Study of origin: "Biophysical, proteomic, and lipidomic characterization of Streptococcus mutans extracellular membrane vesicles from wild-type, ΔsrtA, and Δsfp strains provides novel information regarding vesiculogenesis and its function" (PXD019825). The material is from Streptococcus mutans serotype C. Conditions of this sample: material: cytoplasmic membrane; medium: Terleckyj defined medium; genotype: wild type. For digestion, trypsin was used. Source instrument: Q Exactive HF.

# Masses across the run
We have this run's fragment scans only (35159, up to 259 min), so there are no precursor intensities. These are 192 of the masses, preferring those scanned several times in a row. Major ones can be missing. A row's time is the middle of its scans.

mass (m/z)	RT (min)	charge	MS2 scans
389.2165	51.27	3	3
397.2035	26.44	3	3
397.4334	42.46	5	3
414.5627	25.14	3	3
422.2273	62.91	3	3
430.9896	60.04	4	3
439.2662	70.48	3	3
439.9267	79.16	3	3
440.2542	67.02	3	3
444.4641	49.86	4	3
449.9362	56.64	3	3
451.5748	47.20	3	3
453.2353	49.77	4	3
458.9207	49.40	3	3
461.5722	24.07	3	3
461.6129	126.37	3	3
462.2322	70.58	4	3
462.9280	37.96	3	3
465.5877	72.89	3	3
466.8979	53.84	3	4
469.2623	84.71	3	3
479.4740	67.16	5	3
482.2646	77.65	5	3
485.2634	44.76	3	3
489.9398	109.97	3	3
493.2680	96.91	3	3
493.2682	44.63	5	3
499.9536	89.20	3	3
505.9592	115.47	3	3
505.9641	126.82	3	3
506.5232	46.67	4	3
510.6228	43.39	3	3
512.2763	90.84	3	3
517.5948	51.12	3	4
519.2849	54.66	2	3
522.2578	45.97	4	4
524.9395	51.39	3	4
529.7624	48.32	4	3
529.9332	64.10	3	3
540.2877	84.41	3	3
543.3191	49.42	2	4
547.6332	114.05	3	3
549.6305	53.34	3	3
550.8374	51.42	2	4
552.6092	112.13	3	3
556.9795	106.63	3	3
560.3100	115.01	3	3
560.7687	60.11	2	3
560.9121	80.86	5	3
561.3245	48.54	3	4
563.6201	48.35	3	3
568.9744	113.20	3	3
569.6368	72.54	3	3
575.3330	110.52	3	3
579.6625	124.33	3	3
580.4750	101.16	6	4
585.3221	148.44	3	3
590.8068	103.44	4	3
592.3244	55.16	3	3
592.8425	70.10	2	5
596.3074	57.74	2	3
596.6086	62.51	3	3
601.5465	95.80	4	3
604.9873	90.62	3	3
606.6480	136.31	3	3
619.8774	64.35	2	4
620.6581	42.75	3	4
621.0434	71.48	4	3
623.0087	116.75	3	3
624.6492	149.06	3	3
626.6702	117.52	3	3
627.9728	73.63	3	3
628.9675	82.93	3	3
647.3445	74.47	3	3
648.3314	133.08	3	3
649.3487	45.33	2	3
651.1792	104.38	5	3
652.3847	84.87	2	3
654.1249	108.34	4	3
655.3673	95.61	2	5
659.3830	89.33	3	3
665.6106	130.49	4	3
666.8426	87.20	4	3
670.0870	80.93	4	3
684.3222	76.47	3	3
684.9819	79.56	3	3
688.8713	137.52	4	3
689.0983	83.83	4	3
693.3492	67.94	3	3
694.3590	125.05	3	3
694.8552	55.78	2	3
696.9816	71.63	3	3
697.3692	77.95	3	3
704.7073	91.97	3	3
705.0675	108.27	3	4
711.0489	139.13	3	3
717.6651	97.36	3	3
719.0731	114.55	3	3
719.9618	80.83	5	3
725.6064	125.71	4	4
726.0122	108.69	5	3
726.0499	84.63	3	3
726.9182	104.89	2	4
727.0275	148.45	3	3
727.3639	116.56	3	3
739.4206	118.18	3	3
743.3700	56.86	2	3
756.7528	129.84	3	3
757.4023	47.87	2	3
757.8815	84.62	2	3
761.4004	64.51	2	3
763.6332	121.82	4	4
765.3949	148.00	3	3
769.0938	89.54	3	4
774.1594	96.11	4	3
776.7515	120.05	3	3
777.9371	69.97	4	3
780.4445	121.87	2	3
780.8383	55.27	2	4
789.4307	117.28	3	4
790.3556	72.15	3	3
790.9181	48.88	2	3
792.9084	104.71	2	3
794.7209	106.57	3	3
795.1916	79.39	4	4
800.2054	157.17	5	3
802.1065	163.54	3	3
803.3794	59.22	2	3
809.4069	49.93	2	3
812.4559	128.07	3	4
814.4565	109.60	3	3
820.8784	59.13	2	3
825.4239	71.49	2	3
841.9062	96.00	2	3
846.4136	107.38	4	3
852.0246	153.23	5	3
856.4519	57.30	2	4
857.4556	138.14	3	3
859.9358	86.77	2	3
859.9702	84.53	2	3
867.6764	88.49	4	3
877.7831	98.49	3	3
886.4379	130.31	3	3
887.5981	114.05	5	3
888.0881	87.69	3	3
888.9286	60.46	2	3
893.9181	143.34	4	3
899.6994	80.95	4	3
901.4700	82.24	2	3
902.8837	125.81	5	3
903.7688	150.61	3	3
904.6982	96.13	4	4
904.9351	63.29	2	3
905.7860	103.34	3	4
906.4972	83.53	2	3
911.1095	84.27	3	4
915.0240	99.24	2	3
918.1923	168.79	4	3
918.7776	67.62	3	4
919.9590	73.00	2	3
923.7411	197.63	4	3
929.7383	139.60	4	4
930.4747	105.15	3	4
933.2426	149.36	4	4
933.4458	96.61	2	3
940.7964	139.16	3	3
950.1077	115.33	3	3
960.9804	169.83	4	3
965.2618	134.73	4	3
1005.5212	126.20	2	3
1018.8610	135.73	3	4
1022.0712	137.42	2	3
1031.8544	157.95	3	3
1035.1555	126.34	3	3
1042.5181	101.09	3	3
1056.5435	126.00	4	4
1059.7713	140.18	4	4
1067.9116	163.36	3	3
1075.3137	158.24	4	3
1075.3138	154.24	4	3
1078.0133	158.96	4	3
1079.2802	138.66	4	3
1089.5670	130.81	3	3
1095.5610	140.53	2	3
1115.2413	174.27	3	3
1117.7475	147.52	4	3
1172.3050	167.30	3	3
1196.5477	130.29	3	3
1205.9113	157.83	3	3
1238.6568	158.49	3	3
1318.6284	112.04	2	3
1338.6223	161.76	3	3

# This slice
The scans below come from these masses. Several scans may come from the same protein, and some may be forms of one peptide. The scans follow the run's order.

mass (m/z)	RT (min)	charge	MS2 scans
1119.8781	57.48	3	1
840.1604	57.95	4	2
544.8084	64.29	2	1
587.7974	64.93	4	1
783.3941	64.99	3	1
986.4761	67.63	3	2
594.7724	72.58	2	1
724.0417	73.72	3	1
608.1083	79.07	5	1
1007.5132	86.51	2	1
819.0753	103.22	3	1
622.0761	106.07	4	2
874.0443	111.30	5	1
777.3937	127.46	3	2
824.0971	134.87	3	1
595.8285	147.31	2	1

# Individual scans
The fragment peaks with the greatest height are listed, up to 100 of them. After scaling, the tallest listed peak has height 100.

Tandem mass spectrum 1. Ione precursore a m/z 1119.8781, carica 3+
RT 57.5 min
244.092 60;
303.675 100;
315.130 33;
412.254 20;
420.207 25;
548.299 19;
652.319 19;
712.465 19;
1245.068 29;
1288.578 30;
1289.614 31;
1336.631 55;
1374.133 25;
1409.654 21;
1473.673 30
Interpreted peaks: internal NE = 244.092 | y13 = 1336.631 | y14 = 1473.673 | y24 2+ = 1288.578 | y23 2+ = 1245.068 | y4 = 420.207 | b4 = 412.254 | b7-NH3 = 652.319 | y5 = 548.299
Candidate: LAINEAGISPEEVNYVNAHGTSTQANEKGESK - possible

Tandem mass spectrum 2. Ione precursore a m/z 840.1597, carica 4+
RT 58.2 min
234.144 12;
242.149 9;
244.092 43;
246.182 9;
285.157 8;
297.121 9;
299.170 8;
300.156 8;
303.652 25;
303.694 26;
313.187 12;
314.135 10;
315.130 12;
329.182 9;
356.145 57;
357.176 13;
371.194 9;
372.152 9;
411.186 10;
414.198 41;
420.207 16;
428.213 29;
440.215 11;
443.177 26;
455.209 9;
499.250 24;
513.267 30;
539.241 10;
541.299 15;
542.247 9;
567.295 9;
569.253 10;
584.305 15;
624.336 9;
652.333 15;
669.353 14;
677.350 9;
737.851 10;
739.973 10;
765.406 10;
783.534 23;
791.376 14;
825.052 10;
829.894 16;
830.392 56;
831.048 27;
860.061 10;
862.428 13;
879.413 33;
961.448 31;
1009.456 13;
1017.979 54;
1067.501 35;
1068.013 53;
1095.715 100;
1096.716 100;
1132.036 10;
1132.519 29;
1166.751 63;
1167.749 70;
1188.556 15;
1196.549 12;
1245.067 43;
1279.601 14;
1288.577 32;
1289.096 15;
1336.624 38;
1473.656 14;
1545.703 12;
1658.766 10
Interpreted peaks: internal PEE = 356.145 | y23 3+ = 830.392 | y19 2+ = 1017.979 | y23 2+ = 1245.067 | y13 = 1336.624 | y20 2+ = 1067.501 | y17 2+ = 879.413 | y24 2+ = 1288.577 | internal AINE = 428.213 | internal SPEE = 443.177 | y4 = 420.207 | y16 2+ = 829.894 | b5 = 541.299 | b7-NH3 = 652.333 | b7 = 669.353 | y12 = 1279.601 | y7 = 791.376 | y19-NH3 2+ = 1009.456 | internal INE = 357.176 | y8 = 862.428 | y22 2+ = 1196.549 | internal NEA = 315.130 | y2 = 234.144 | y21 2+ = 1132.036 | internal SPE = 314.135 | internal PEEVN = 569.253 | y16 = 1658.766 | b8-NH3 = 765.406 | internal NEAG = 372.152 | internal AGI = 242.149 | internal PEEV = 455.209 | internal AGIS = 329.182 | internal EAGI = 371.194 | y6 = 677.350 | internal VNA = 285.157 | internal AIN = 299.170
Candidate: LAINEAGISPEEVNYVNAHGTSTQANEKGESK - confident

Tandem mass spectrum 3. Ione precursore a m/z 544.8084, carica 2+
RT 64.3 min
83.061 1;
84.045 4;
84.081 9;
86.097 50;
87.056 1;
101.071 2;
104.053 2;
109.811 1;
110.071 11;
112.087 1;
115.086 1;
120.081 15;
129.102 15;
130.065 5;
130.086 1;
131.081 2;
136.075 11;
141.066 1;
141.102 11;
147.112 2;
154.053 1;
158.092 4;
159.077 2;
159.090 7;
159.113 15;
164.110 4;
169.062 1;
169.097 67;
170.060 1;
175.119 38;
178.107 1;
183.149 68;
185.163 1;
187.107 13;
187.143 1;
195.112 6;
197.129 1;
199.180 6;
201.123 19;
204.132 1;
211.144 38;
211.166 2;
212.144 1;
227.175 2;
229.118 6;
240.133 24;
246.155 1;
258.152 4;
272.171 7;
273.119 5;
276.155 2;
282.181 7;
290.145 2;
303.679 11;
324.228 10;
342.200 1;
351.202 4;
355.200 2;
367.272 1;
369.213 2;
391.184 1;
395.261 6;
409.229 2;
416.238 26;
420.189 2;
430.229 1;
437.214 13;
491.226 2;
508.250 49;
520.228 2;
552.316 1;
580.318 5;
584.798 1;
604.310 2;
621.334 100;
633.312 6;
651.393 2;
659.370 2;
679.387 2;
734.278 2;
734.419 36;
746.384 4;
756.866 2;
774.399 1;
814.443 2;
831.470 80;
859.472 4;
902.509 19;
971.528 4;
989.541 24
Interpreted peaks: y5 = 621.334 | y7 = 831.470 | internal PI-CO = 183.149 | b2-H2O = 169.097 | imm(L/I) = 86.097 | y4 = 508.250 | y1 = 175.119 | internal PI = 211.144 | y6 = 734.419 | y7 2+ = 416.238 | b3-H2O = 240.133 | y9 = 989.541 | y8 = 902.509 | imm(F) = 120.081 | a2 = 159.113 | b2 = 187.107 | y3 = 437.214 | internal PII = 324.228 | internal API = 282.181 | internal APII = 395.261 | internal II-CO = 199.180 | y2-NH3 = 273.119 | y9-H2O = 971.528 | y1-NH3 = 158.092 | internal II = 227.175 | internal SA = 159.077 | y7-NH3 = 814.443 | y2 = 290.145 | y4-NH3 = 491.226 | y5-NH3 = 604.310 | internal SA-CO = 131.081 | internal SAPI = 369.213 | y3-NH3 = 420.189 | b4 = 355.200 | internal SA-H2O = 141.066 | imm(R-NH3) = 112.087
Candidate: VSAPIIAFDR - confident
Likely co-fragmented peptide: DILIIEDEK, charge 2, m/z 544.30; its peaks: y1 = 147.112 | b2 = 229.118 | y2 = 276.155 | b3 = 342.200 | y3 = 391.184 | y4 = 520.228 | y5 = 633.312 | y7 = 859.472

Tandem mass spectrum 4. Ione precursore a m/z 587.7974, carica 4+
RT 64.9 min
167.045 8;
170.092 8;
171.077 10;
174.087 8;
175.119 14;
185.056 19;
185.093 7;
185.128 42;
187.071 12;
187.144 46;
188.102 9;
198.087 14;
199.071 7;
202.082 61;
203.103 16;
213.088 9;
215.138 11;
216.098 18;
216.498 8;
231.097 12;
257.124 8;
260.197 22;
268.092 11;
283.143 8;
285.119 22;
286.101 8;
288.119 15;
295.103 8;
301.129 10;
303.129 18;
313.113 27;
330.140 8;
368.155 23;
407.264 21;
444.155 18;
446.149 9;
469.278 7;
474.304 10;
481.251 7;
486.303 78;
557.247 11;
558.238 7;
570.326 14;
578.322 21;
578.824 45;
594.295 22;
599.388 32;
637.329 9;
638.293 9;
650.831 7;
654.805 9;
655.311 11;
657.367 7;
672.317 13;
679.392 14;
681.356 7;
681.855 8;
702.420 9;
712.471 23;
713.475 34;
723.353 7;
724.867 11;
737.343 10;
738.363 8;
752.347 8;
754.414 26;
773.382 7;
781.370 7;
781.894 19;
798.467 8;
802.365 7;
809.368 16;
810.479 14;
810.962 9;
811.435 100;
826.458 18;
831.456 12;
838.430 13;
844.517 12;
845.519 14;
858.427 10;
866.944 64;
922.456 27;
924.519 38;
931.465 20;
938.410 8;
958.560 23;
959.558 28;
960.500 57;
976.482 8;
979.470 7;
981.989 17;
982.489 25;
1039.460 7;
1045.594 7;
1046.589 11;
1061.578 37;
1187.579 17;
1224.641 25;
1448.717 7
Interpreted peaks: y7 = 811.435 | y15 2+ = 866.944 | b2 = 185.128 | y8 = 924.519 | y9 = 1061.578 | y16-H2O 2+ = 922.456 | y6 = 754.414 | y10 = 1224.641 | y17 2+ iso1 = 982.489 | y2 = 260.197 | internal SNT-H2O = 285.119 | y3 = 407.264 | y16 2+ = 931.465 | y13 2+ = 781.894 | internal SNT = 303.129 | y17 2+ = 981.989 | internal TEG = 288.119 | y4 = 570.326 | y14 2+ = 838.430 | b7-H2O = 655.311 | y12 2+ = 724.867 | y15-NH3 2+ = 858.427 | y11 2+ iso1 = 681.855 | y11 2+ = 681.356 | y5 = 657.367 | y13-NH3 2+ = 773.382
Candidate: AISNTEGLNSHYHIGPSYFLK - confident
Likely co-fragmented peptide: QSNMLIPTLR, charge 2, m/z 586.83; its peaks: y1 = 175.119 | b2 = 216.098 | b3 = 330.140 | y4 = 486.303 | y5 = 599.388 | y6 = 712.471

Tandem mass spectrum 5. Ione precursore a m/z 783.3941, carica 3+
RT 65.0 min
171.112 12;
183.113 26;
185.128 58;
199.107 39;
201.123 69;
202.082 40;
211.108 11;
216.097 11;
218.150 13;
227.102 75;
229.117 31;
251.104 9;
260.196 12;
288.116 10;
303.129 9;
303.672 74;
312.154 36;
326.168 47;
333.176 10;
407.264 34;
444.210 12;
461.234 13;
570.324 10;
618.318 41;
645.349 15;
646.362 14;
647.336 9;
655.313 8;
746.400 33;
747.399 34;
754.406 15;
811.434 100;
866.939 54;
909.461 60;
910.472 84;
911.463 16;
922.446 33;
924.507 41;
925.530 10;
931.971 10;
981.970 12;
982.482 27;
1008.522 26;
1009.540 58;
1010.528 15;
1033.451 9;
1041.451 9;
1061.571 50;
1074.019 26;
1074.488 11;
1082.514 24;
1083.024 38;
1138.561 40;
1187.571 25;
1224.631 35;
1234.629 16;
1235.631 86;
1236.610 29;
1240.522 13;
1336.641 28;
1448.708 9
Same neutral mass as scan 4, at another charge and at about the same time. Shared peaks include that scan's y4, y6, y7, y8, y9, y10, y15 2+ and y17 2+.
Interpreted peaks: y7 = 811.434 | b2 = 185.128 | y15 2+ = 866.939 | y9 = 1061.571 | y8 = 924.507 | y19 2+ iso1 = 1083.024 | y10 = 1224.631 | y3 = 407.264 | y16-H2O 2+ = 922.446 | y19-NH3 2+ = 1074.019 | y19 2+ = 1082.514 | y6 = 754.406 | y17 2+ = 981.970 | y2 = 260.196 | internal TEG = 288.116 | y4 = 570.324 | y12 = 1448.708 | internal SNT = 303.129 | b7-H2O = 655.313
Candidate: AISNTEGLNSHYHIGPSYFLK - confident
Likely co-fragmented peptide: EVTPEVYTAIQDAK, charge 2, m/z 782.40; its peaks: y2 = 218.150 | b2 = 229.117 | y3 = 333.176 | y4 = 461.234 | y6 = 645.349 | y7 = 746.400 | y8 = 909.461 | y9 = 1008.522 | y11 = 1234.629

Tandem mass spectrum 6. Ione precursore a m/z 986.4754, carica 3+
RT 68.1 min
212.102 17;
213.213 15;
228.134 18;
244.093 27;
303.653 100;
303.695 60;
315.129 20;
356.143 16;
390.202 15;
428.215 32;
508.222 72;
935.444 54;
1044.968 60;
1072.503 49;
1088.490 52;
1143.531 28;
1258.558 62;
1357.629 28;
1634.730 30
Against scan 2, this peptide measures about 400.21 Da lighter. Shifted by that mass, divided by the ion's charge: scan 2's y16 to 1258.558 (y12 here), y23 2+ to 1044.968 (y19 2+ here), y24 2+ to 1088.490 (y20 2+ here).
Interpreted peaks: y12 = 1258.558 | y19 2+ = 1044.968 | y9 = 935.444 | y20 2+ = 1088.490 | y10 = 1072.503 | internal AINE = 428.215 | y15 = 1634.730 | y11 = 1143.531 | y13 = 1357.629 | internal NE = 244.093 | internal NEA = 315.129 | internal IN = 228.134 | internal PEE = 356.143 | y3 = 390.202
Candidate: LAINEAGISPEEVNYVN(deam)AHGTSTQANEK - probable

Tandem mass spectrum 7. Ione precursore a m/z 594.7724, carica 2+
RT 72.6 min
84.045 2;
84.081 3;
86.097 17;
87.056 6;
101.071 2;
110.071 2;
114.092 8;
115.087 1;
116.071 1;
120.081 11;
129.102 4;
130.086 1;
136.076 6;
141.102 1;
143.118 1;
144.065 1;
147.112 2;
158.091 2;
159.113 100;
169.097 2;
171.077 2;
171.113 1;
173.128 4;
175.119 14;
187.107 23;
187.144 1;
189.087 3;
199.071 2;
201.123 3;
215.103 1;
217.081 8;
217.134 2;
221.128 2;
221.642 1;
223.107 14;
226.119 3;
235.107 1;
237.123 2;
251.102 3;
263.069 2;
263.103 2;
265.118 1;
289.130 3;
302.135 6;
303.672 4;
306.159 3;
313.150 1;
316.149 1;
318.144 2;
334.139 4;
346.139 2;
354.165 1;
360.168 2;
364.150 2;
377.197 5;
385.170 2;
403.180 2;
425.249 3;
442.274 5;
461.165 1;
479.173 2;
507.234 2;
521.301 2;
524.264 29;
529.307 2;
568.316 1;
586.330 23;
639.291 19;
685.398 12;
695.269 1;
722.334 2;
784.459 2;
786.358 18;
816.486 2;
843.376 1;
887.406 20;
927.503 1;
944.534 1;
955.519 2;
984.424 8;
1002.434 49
Interpreted peaks: a2 = 159.113 | y8 = 1002.434 | y4 = 524.264 | b2 = 187.107 | y7 = 887.406 | y5 = 639.291 | y6 = 786.358 | y1 = 175.119 | imm(F) = 120.081 | y8-H2O = 984.424 | internal DT = 217.081 | b3 = 302.135 | y3 = 377.197 | internal DFA = 334.139 | internal DT-CO = 189.087 | y2 = 306.159 | y2-NH3 = 289.130 | internal DTFD = 479.173 | internal FD = 263.103 | y1-NH3 = 158.091 | internal DTF-H2O = 346.139 | b2-H2O = 169.097 | y4-NH3 = 507.234 | y3-NH3 = 360.168 | b4 = 403.180 | internal DTF = 364.150 | internal DT-H2O = 199.071 | b4-H2O = 385.170 | internal VDT = 316.149 | internal FD-CO = 235.107 | internal VD = 215.103
Candidate: SVDTFDFAMR - confident

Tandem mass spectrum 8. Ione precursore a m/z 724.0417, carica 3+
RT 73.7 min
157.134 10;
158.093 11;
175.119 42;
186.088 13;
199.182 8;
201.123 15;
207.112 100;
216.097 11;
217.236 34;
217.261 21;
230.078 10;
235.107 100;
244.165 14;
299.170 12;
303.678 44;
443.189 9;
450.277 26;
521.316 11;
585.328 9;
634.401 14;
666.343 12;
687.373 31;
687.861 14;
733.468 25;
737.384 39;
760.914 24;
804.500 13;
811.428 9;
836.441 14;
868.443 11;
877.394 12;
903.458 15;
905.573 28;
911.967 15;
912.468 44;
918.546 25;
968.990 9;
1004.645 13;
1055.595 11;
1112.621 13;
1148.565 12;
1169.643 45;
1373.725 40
Interpreted peaks: b2 = 235.107 | a2 = 207.112 | y11 = 1169.643 | y1 = 175.119 | y13 = 1373.725 | y13 2+ = 687.373 | y3 = 450.277 | y6 = 733.468 | y8 = 918.546 | y14 2+ = 760.914 | y17 2+ = 911.967 | y17-NH3 2+ = 903.458 | internal IS = 201.123 | y5 = 634.401 | internal NA = 186.088 | y10 = 1112.621 | y7 = 804.500 | y9 = 1055.595 | y1-NH3 = 158.093 | internal NT = 216.097 | y16 2+ = 868.443 | y4 = 521.316 | y11 2+ = 585.328 | y15 2+ = 811.428
Candidate: YAISNTFGFGGHNAVLAFKR - confident

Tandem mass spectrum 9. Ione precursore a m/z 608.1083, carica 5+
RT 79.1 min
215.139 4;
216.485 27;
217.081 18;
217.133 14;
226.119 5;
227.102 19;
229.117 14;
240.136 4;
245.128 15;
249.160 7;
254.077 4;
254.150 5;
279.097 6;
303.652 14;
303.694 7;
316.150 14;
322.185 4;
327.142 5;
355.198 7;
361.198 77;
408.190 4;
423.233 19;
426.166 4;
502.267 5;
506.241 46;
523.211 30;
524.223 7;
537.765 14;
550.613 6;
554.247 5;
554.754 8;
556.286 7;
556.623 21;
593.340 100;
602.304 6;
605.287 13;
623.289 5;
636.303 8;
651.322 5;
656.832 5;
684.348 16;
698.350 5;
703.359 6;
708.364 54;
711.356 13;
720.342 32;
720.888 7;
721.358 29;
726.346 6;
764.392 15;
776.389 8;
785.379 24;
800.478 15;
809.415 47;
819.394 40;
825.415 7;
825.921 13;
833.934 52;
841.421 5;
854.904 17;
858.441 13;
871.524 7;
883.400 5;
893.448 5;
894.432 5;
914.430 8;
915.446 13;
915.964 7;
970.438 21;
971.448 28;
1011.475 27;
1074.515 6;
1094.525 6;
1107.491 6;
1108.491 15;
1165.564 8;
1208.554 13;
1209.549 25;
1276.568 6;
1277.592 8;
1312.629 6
Interpreted peaks: no assignments
Candidate: no confident match

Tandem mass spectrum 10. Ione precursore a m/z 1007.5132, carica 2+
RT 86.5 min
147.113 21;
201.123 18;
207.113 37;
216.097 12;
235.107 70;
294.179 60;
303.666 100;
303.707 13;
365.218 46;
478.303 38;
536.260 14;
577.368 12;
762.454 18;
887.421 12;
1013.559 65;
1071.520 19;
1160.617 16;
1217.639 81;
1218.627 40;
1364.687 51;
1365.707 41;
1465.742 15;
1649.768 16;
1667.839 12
Relative to scan 8, this peptide measures about 156.09 Da lighter. Recurring here: scan 8's b2. Shifted by that mass: scan 8's y3 to 294.179 (y2 here), y4 to 365.218 (y3 here), y5 to 478.303 (y4 here), y6 to 577.368 (y5 here), y8 to 762.454 (y7 here).
Interpreted peaks: y12 = 1217.639 | b2 = 235.107 | y10 = 1013.559 | y2 = 294.179 | y13 = 1364.687 | y3 = 365.218 | y4 = 478.303 | a2 = 207.113 | y1 = 147.113 | internal IS = 201.123 | y7 = 762.454 | y11 = 1160.617 | y14 = 1465.742 | y5 = 577.368 | internal NT = 216.097
Candidate: YAISNTFGFGGHNAVLAFK - confident

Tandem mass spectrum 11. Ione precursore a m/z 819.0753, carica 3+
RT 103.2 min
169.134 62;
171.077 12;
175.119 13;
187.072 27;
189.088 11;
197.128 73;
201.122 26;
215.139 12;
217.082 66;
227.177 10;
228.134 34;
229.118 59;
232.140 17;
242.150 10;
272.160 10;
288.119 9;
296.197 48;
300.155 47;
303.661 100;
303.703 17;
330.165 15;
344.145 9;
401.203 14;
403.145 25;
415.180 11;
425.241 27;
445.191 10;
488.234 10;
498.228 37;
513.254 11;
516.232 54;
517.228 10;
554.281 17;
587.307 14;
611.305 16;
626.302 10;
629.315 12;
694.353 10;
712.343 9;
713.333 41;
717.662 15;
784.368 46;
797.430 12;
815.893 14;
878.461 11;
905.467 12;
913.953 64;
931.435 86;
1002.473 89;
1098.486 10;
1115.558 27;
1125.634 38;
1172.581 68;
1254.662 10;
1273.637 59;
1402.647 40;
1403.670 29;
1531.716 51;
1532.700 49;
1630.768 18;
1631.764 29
Interpreted peaks: y9 = 1002.473 | y8 = 931.435 | internal PV = 197.128 | y11 = 1172.581 | b2 = 217.082 | y17 2+ = 913.953 | internal PV-CO = 169.134 | y12 = 1273.637 | internal DI = 229.118 | b5 = 516.232 | y14 = 1531.716 | internal PVV = 296.197 | internal IDA = 300.155 | y7 = 784.368 | y6 = 713.333 | y15 iso1 = 1631.764 | y10 = 1115.558 | internal DA = 187.072 | internal PVVE = 425.241 | internal DI-CO = 201.122 | y15 = 1630.768 | y2 = 232.140 | internal PVVEE = 554.281 | b6-H2O = 611.305 | b3 = 330.165 | internal ETGL = 401.203 | y15 2+ = 815.893 | y1 = 175.119 | b6 = 629.315 | internal DIDA = 415.180 | a2 = 189.088 | internal TGL = 272.160 | a5 = 488.234 | internal GLA = 242.150 | y5 = 626.302 | b4 = 445.191 | internal ETG = 288.119 | internal DID = 344.145
Candidate: TDIDALPVVEETGLAFASQHEGR - confident

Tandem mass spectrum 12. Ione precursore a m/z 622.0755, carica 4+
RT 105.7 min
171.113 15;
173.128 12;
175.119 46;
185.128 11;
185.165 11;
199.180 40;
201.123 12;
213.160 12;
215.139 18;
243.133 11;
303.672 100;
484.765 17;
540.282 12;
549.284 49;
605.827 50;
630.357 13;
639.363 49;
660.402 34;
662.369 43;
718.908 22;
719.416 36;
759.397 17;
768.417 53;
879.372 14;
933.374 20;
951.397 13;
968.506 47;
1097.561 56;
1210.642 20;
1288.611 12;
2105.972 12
Interpreted peaks: y9 = 1097.561 | y6 = 768.417 | y10 2+ = 605.827 | y9 2+ = 549.284 | y5 = 639.363 | y8 = 968.506 | y1 = 175.119 | y11 2+ = 662.369 | y12 2+ iso1 = 719.416 | y12 2+ = 718.908 | y10 = 1210.642 | b10-NH3 = 933.374 | internal LE-CO = 215.139 | y8 2+ = 484.765 | internal AV = 171.113 | b9 = 879.372 | internal VL = 213.160 | y9-H2O 2+ = 540.282 | internal SL = 201.123 | internal SL-CO = 173.128 | internal VL-CO = 185.165 | internal LE = 243.133
Candidate: NGFVM(ox)GEGAAVLILESLEHAQKR - probable

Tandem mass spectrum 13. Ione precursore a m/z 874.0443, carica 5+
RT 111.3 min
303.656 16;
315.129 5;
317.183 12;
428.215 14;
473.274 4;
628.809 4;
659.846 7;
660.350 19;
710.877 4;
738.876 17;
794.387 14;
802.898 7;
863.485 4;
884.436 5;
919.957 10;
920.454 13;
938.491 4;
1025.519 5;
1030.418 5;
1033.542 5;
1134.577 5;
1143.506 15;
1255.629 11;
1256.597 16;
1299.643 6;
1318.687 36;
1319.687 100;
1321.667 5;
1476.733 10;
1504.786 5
Interpreted peaks: no assignments
Candidate: unassigned

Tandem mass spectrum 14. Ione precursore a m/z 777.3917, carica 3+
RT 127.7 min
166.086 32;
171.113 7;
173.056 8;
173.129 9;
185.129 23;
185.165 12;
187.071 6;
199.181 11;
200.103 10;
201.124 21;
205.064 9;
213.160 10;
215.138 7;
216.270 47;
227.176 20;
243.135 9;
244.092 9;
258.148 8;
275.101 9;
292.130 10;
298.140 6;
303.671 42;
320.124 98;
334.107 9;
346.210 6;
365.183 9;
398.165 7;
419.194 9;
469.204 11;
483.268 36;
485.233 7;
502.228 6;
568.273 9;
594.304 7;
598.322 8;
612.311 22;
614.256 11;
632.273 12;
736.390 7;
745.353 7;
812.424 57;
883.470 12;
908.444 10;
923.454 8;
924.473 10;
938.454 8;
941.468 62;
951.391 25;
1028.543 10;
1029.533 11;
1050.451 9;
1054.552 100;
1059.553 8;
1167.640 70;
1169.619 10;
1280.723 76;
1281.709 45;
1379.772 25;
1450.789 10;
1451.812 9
Interpreted peaks: y9 = 1054.552 | b3 = 320.124 | y11 = 1280.723 | y10 = 1167.640 | y8 = 941.468 | y7 = 812.424 | y4 = 483.268 | b10 = 951.391 | y5 = 612.311 | internal SL = 201.124 | internal LI = 227.176 | internal VL-CO = 185.165 | internal LI-CO = 199.181 | internal AQ = 200.103 | a3 = 292.130 | internal VL = 213.160 | b4 = 419.194 | b11 = 1050.451 | internal LE = 243.135 | internal M(ox)G = 205.064 | internal M(ox)GE = 334.107 | internal SL-CO = 173.129 | internal GEG = 244.092 | y8-H2O = 923.454 | y2-NH3 = 258.148 | b2 = 173.056 | internal AV = 171.113 | y5-H2O = 594.304 | internal LE-CO = 215.138 | b5-CH4SO = 502.228 | y3 = 346.210 | internal GE = 187.071
Candidate: N(deam)GFVM(ox)GEGAAVLILESLEHAQK - probable

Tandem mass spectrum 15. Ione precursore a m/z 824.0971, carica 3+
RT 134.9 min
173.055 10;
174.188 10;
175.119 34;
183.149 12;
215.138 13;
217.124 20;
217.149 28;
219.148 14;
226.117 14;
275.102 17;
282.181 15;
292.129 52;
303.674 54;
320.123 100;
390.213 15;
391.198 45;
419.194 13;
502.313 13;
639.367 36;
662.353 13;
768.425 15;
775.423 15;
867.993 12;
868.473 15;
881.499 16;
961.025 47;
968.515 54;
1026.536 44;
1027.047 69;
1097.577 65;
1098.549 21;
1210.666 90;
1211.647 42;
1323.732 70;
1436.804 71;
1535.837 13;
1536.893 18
Compared with scan 12, the neutral mass is about 15.00 Da lighter. Shared peaks include scan 12's y1, y5, y6, y8, y9 and y10.
Interpreted peaks: b3 = 320.123 | y10 = 1210.666 | y12 = 1436.804 | y11 = 1323.732 | y9 = 1097.577 | y8 = 968.515 | a3 = 292.129 | y18 2+ = 961.025 | a4 = 391.198 | y19 2+ = 1026.536 | y5 = 639.367 | y1 = 175.119 | y7 = 881.499 | y6 = 768.425 | b4 = 419.194 | y4 = 502.313 | y16 2+ = 867.993 | b2 = 173.055
Candidate: N(deam)GFVMGEGAAVLILESLEHAQKR - probable

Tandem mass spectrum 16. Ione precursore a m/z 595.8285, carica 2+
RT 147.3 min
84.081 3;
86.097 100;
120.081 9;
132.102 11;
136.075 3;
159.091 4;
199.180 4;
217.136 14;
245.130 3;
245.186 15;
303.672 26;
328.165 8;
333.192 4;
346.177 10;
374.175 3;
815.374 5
Interpreted peaks: imm(L/I) = 86.097 | y2 = 245.186 | a2 = 217.136 | y1 = 132.102 | a3 = 346.177 | imm(F) = 120.081 | b7-H2O = 815.374 | b2 = 245.130 | b3 = 374.175
Candidate: LMENPFTLLI - probable

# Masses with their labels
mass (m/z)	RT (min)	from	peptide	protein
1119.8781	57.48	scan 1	LAINEAGISPEEVNYVNAHGTSTQANEKGESK (uncertain)	fabF, if the peptide is right
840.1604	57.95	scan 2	LAINEAGISPEEVNYVNAHGTSTQANEKGESK	fabF
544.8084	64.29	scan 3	VSAPIIAFDR	scrR
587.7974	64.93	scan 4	AISNTEGLNSHYHIGPSYFLK	Endonuclease (Q8DT81)
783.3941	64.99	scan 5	AISNTEGLNSHYHIGPSYFLK	Endonuclease (Q8DT81)
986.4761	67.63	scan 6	LAINEAGISPEEVNYVN(deam)AHGTSTQANEK	fabF
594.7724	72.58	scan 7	SVDTFDFAMR	Endonuclease (Q8DT81)
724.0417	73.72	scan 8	YAISNTFGFGGHNAVLAFKR	fabF
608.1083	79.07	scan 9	unlabelled	-
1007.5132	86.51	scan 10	YAISNTFGFGGHNAVLAFK	fabF
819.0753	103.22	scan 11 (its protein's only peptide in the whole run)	TDIDALPVVEETGLAFASQHEGR	SMU_318 (rests on one peptide)
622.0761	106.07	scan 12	NGFVM(ox)GEGAAVLILESLEHAQKR	fabF
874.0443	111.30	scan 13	unlabelled	-
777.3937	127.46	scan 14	N(deam)GFVM(ox)GEGAAVLILESLEHAQK	fabF
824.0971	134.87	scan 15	N(deam)GFVMGEGAAVLILESLEHAQKR	fabF
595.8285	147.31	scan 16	LMENPFTLLI	Dihydrolipoamide acetyltransferase component of pyruvate dehydrogenase complex (A0AAX1K1P2)

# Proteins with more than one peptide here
- Scans 2, 6, 8, 10, 12, 14 and 15: 6 peptides of 3-oxoacyl-[acyl-carrier-protein] synthase 2 (fabF, A0AAX1K2D4). These scans cover residues 227-249, 285-316 and 388-407 of its 410 residues. Scan 1 may belong here too.
- Scans 4, 5 and 7: 2 peptides of Endonuclease (SMU_1485c, Q8DT81). These scans cover residues 446-455 and 496-516 of its 567 residues.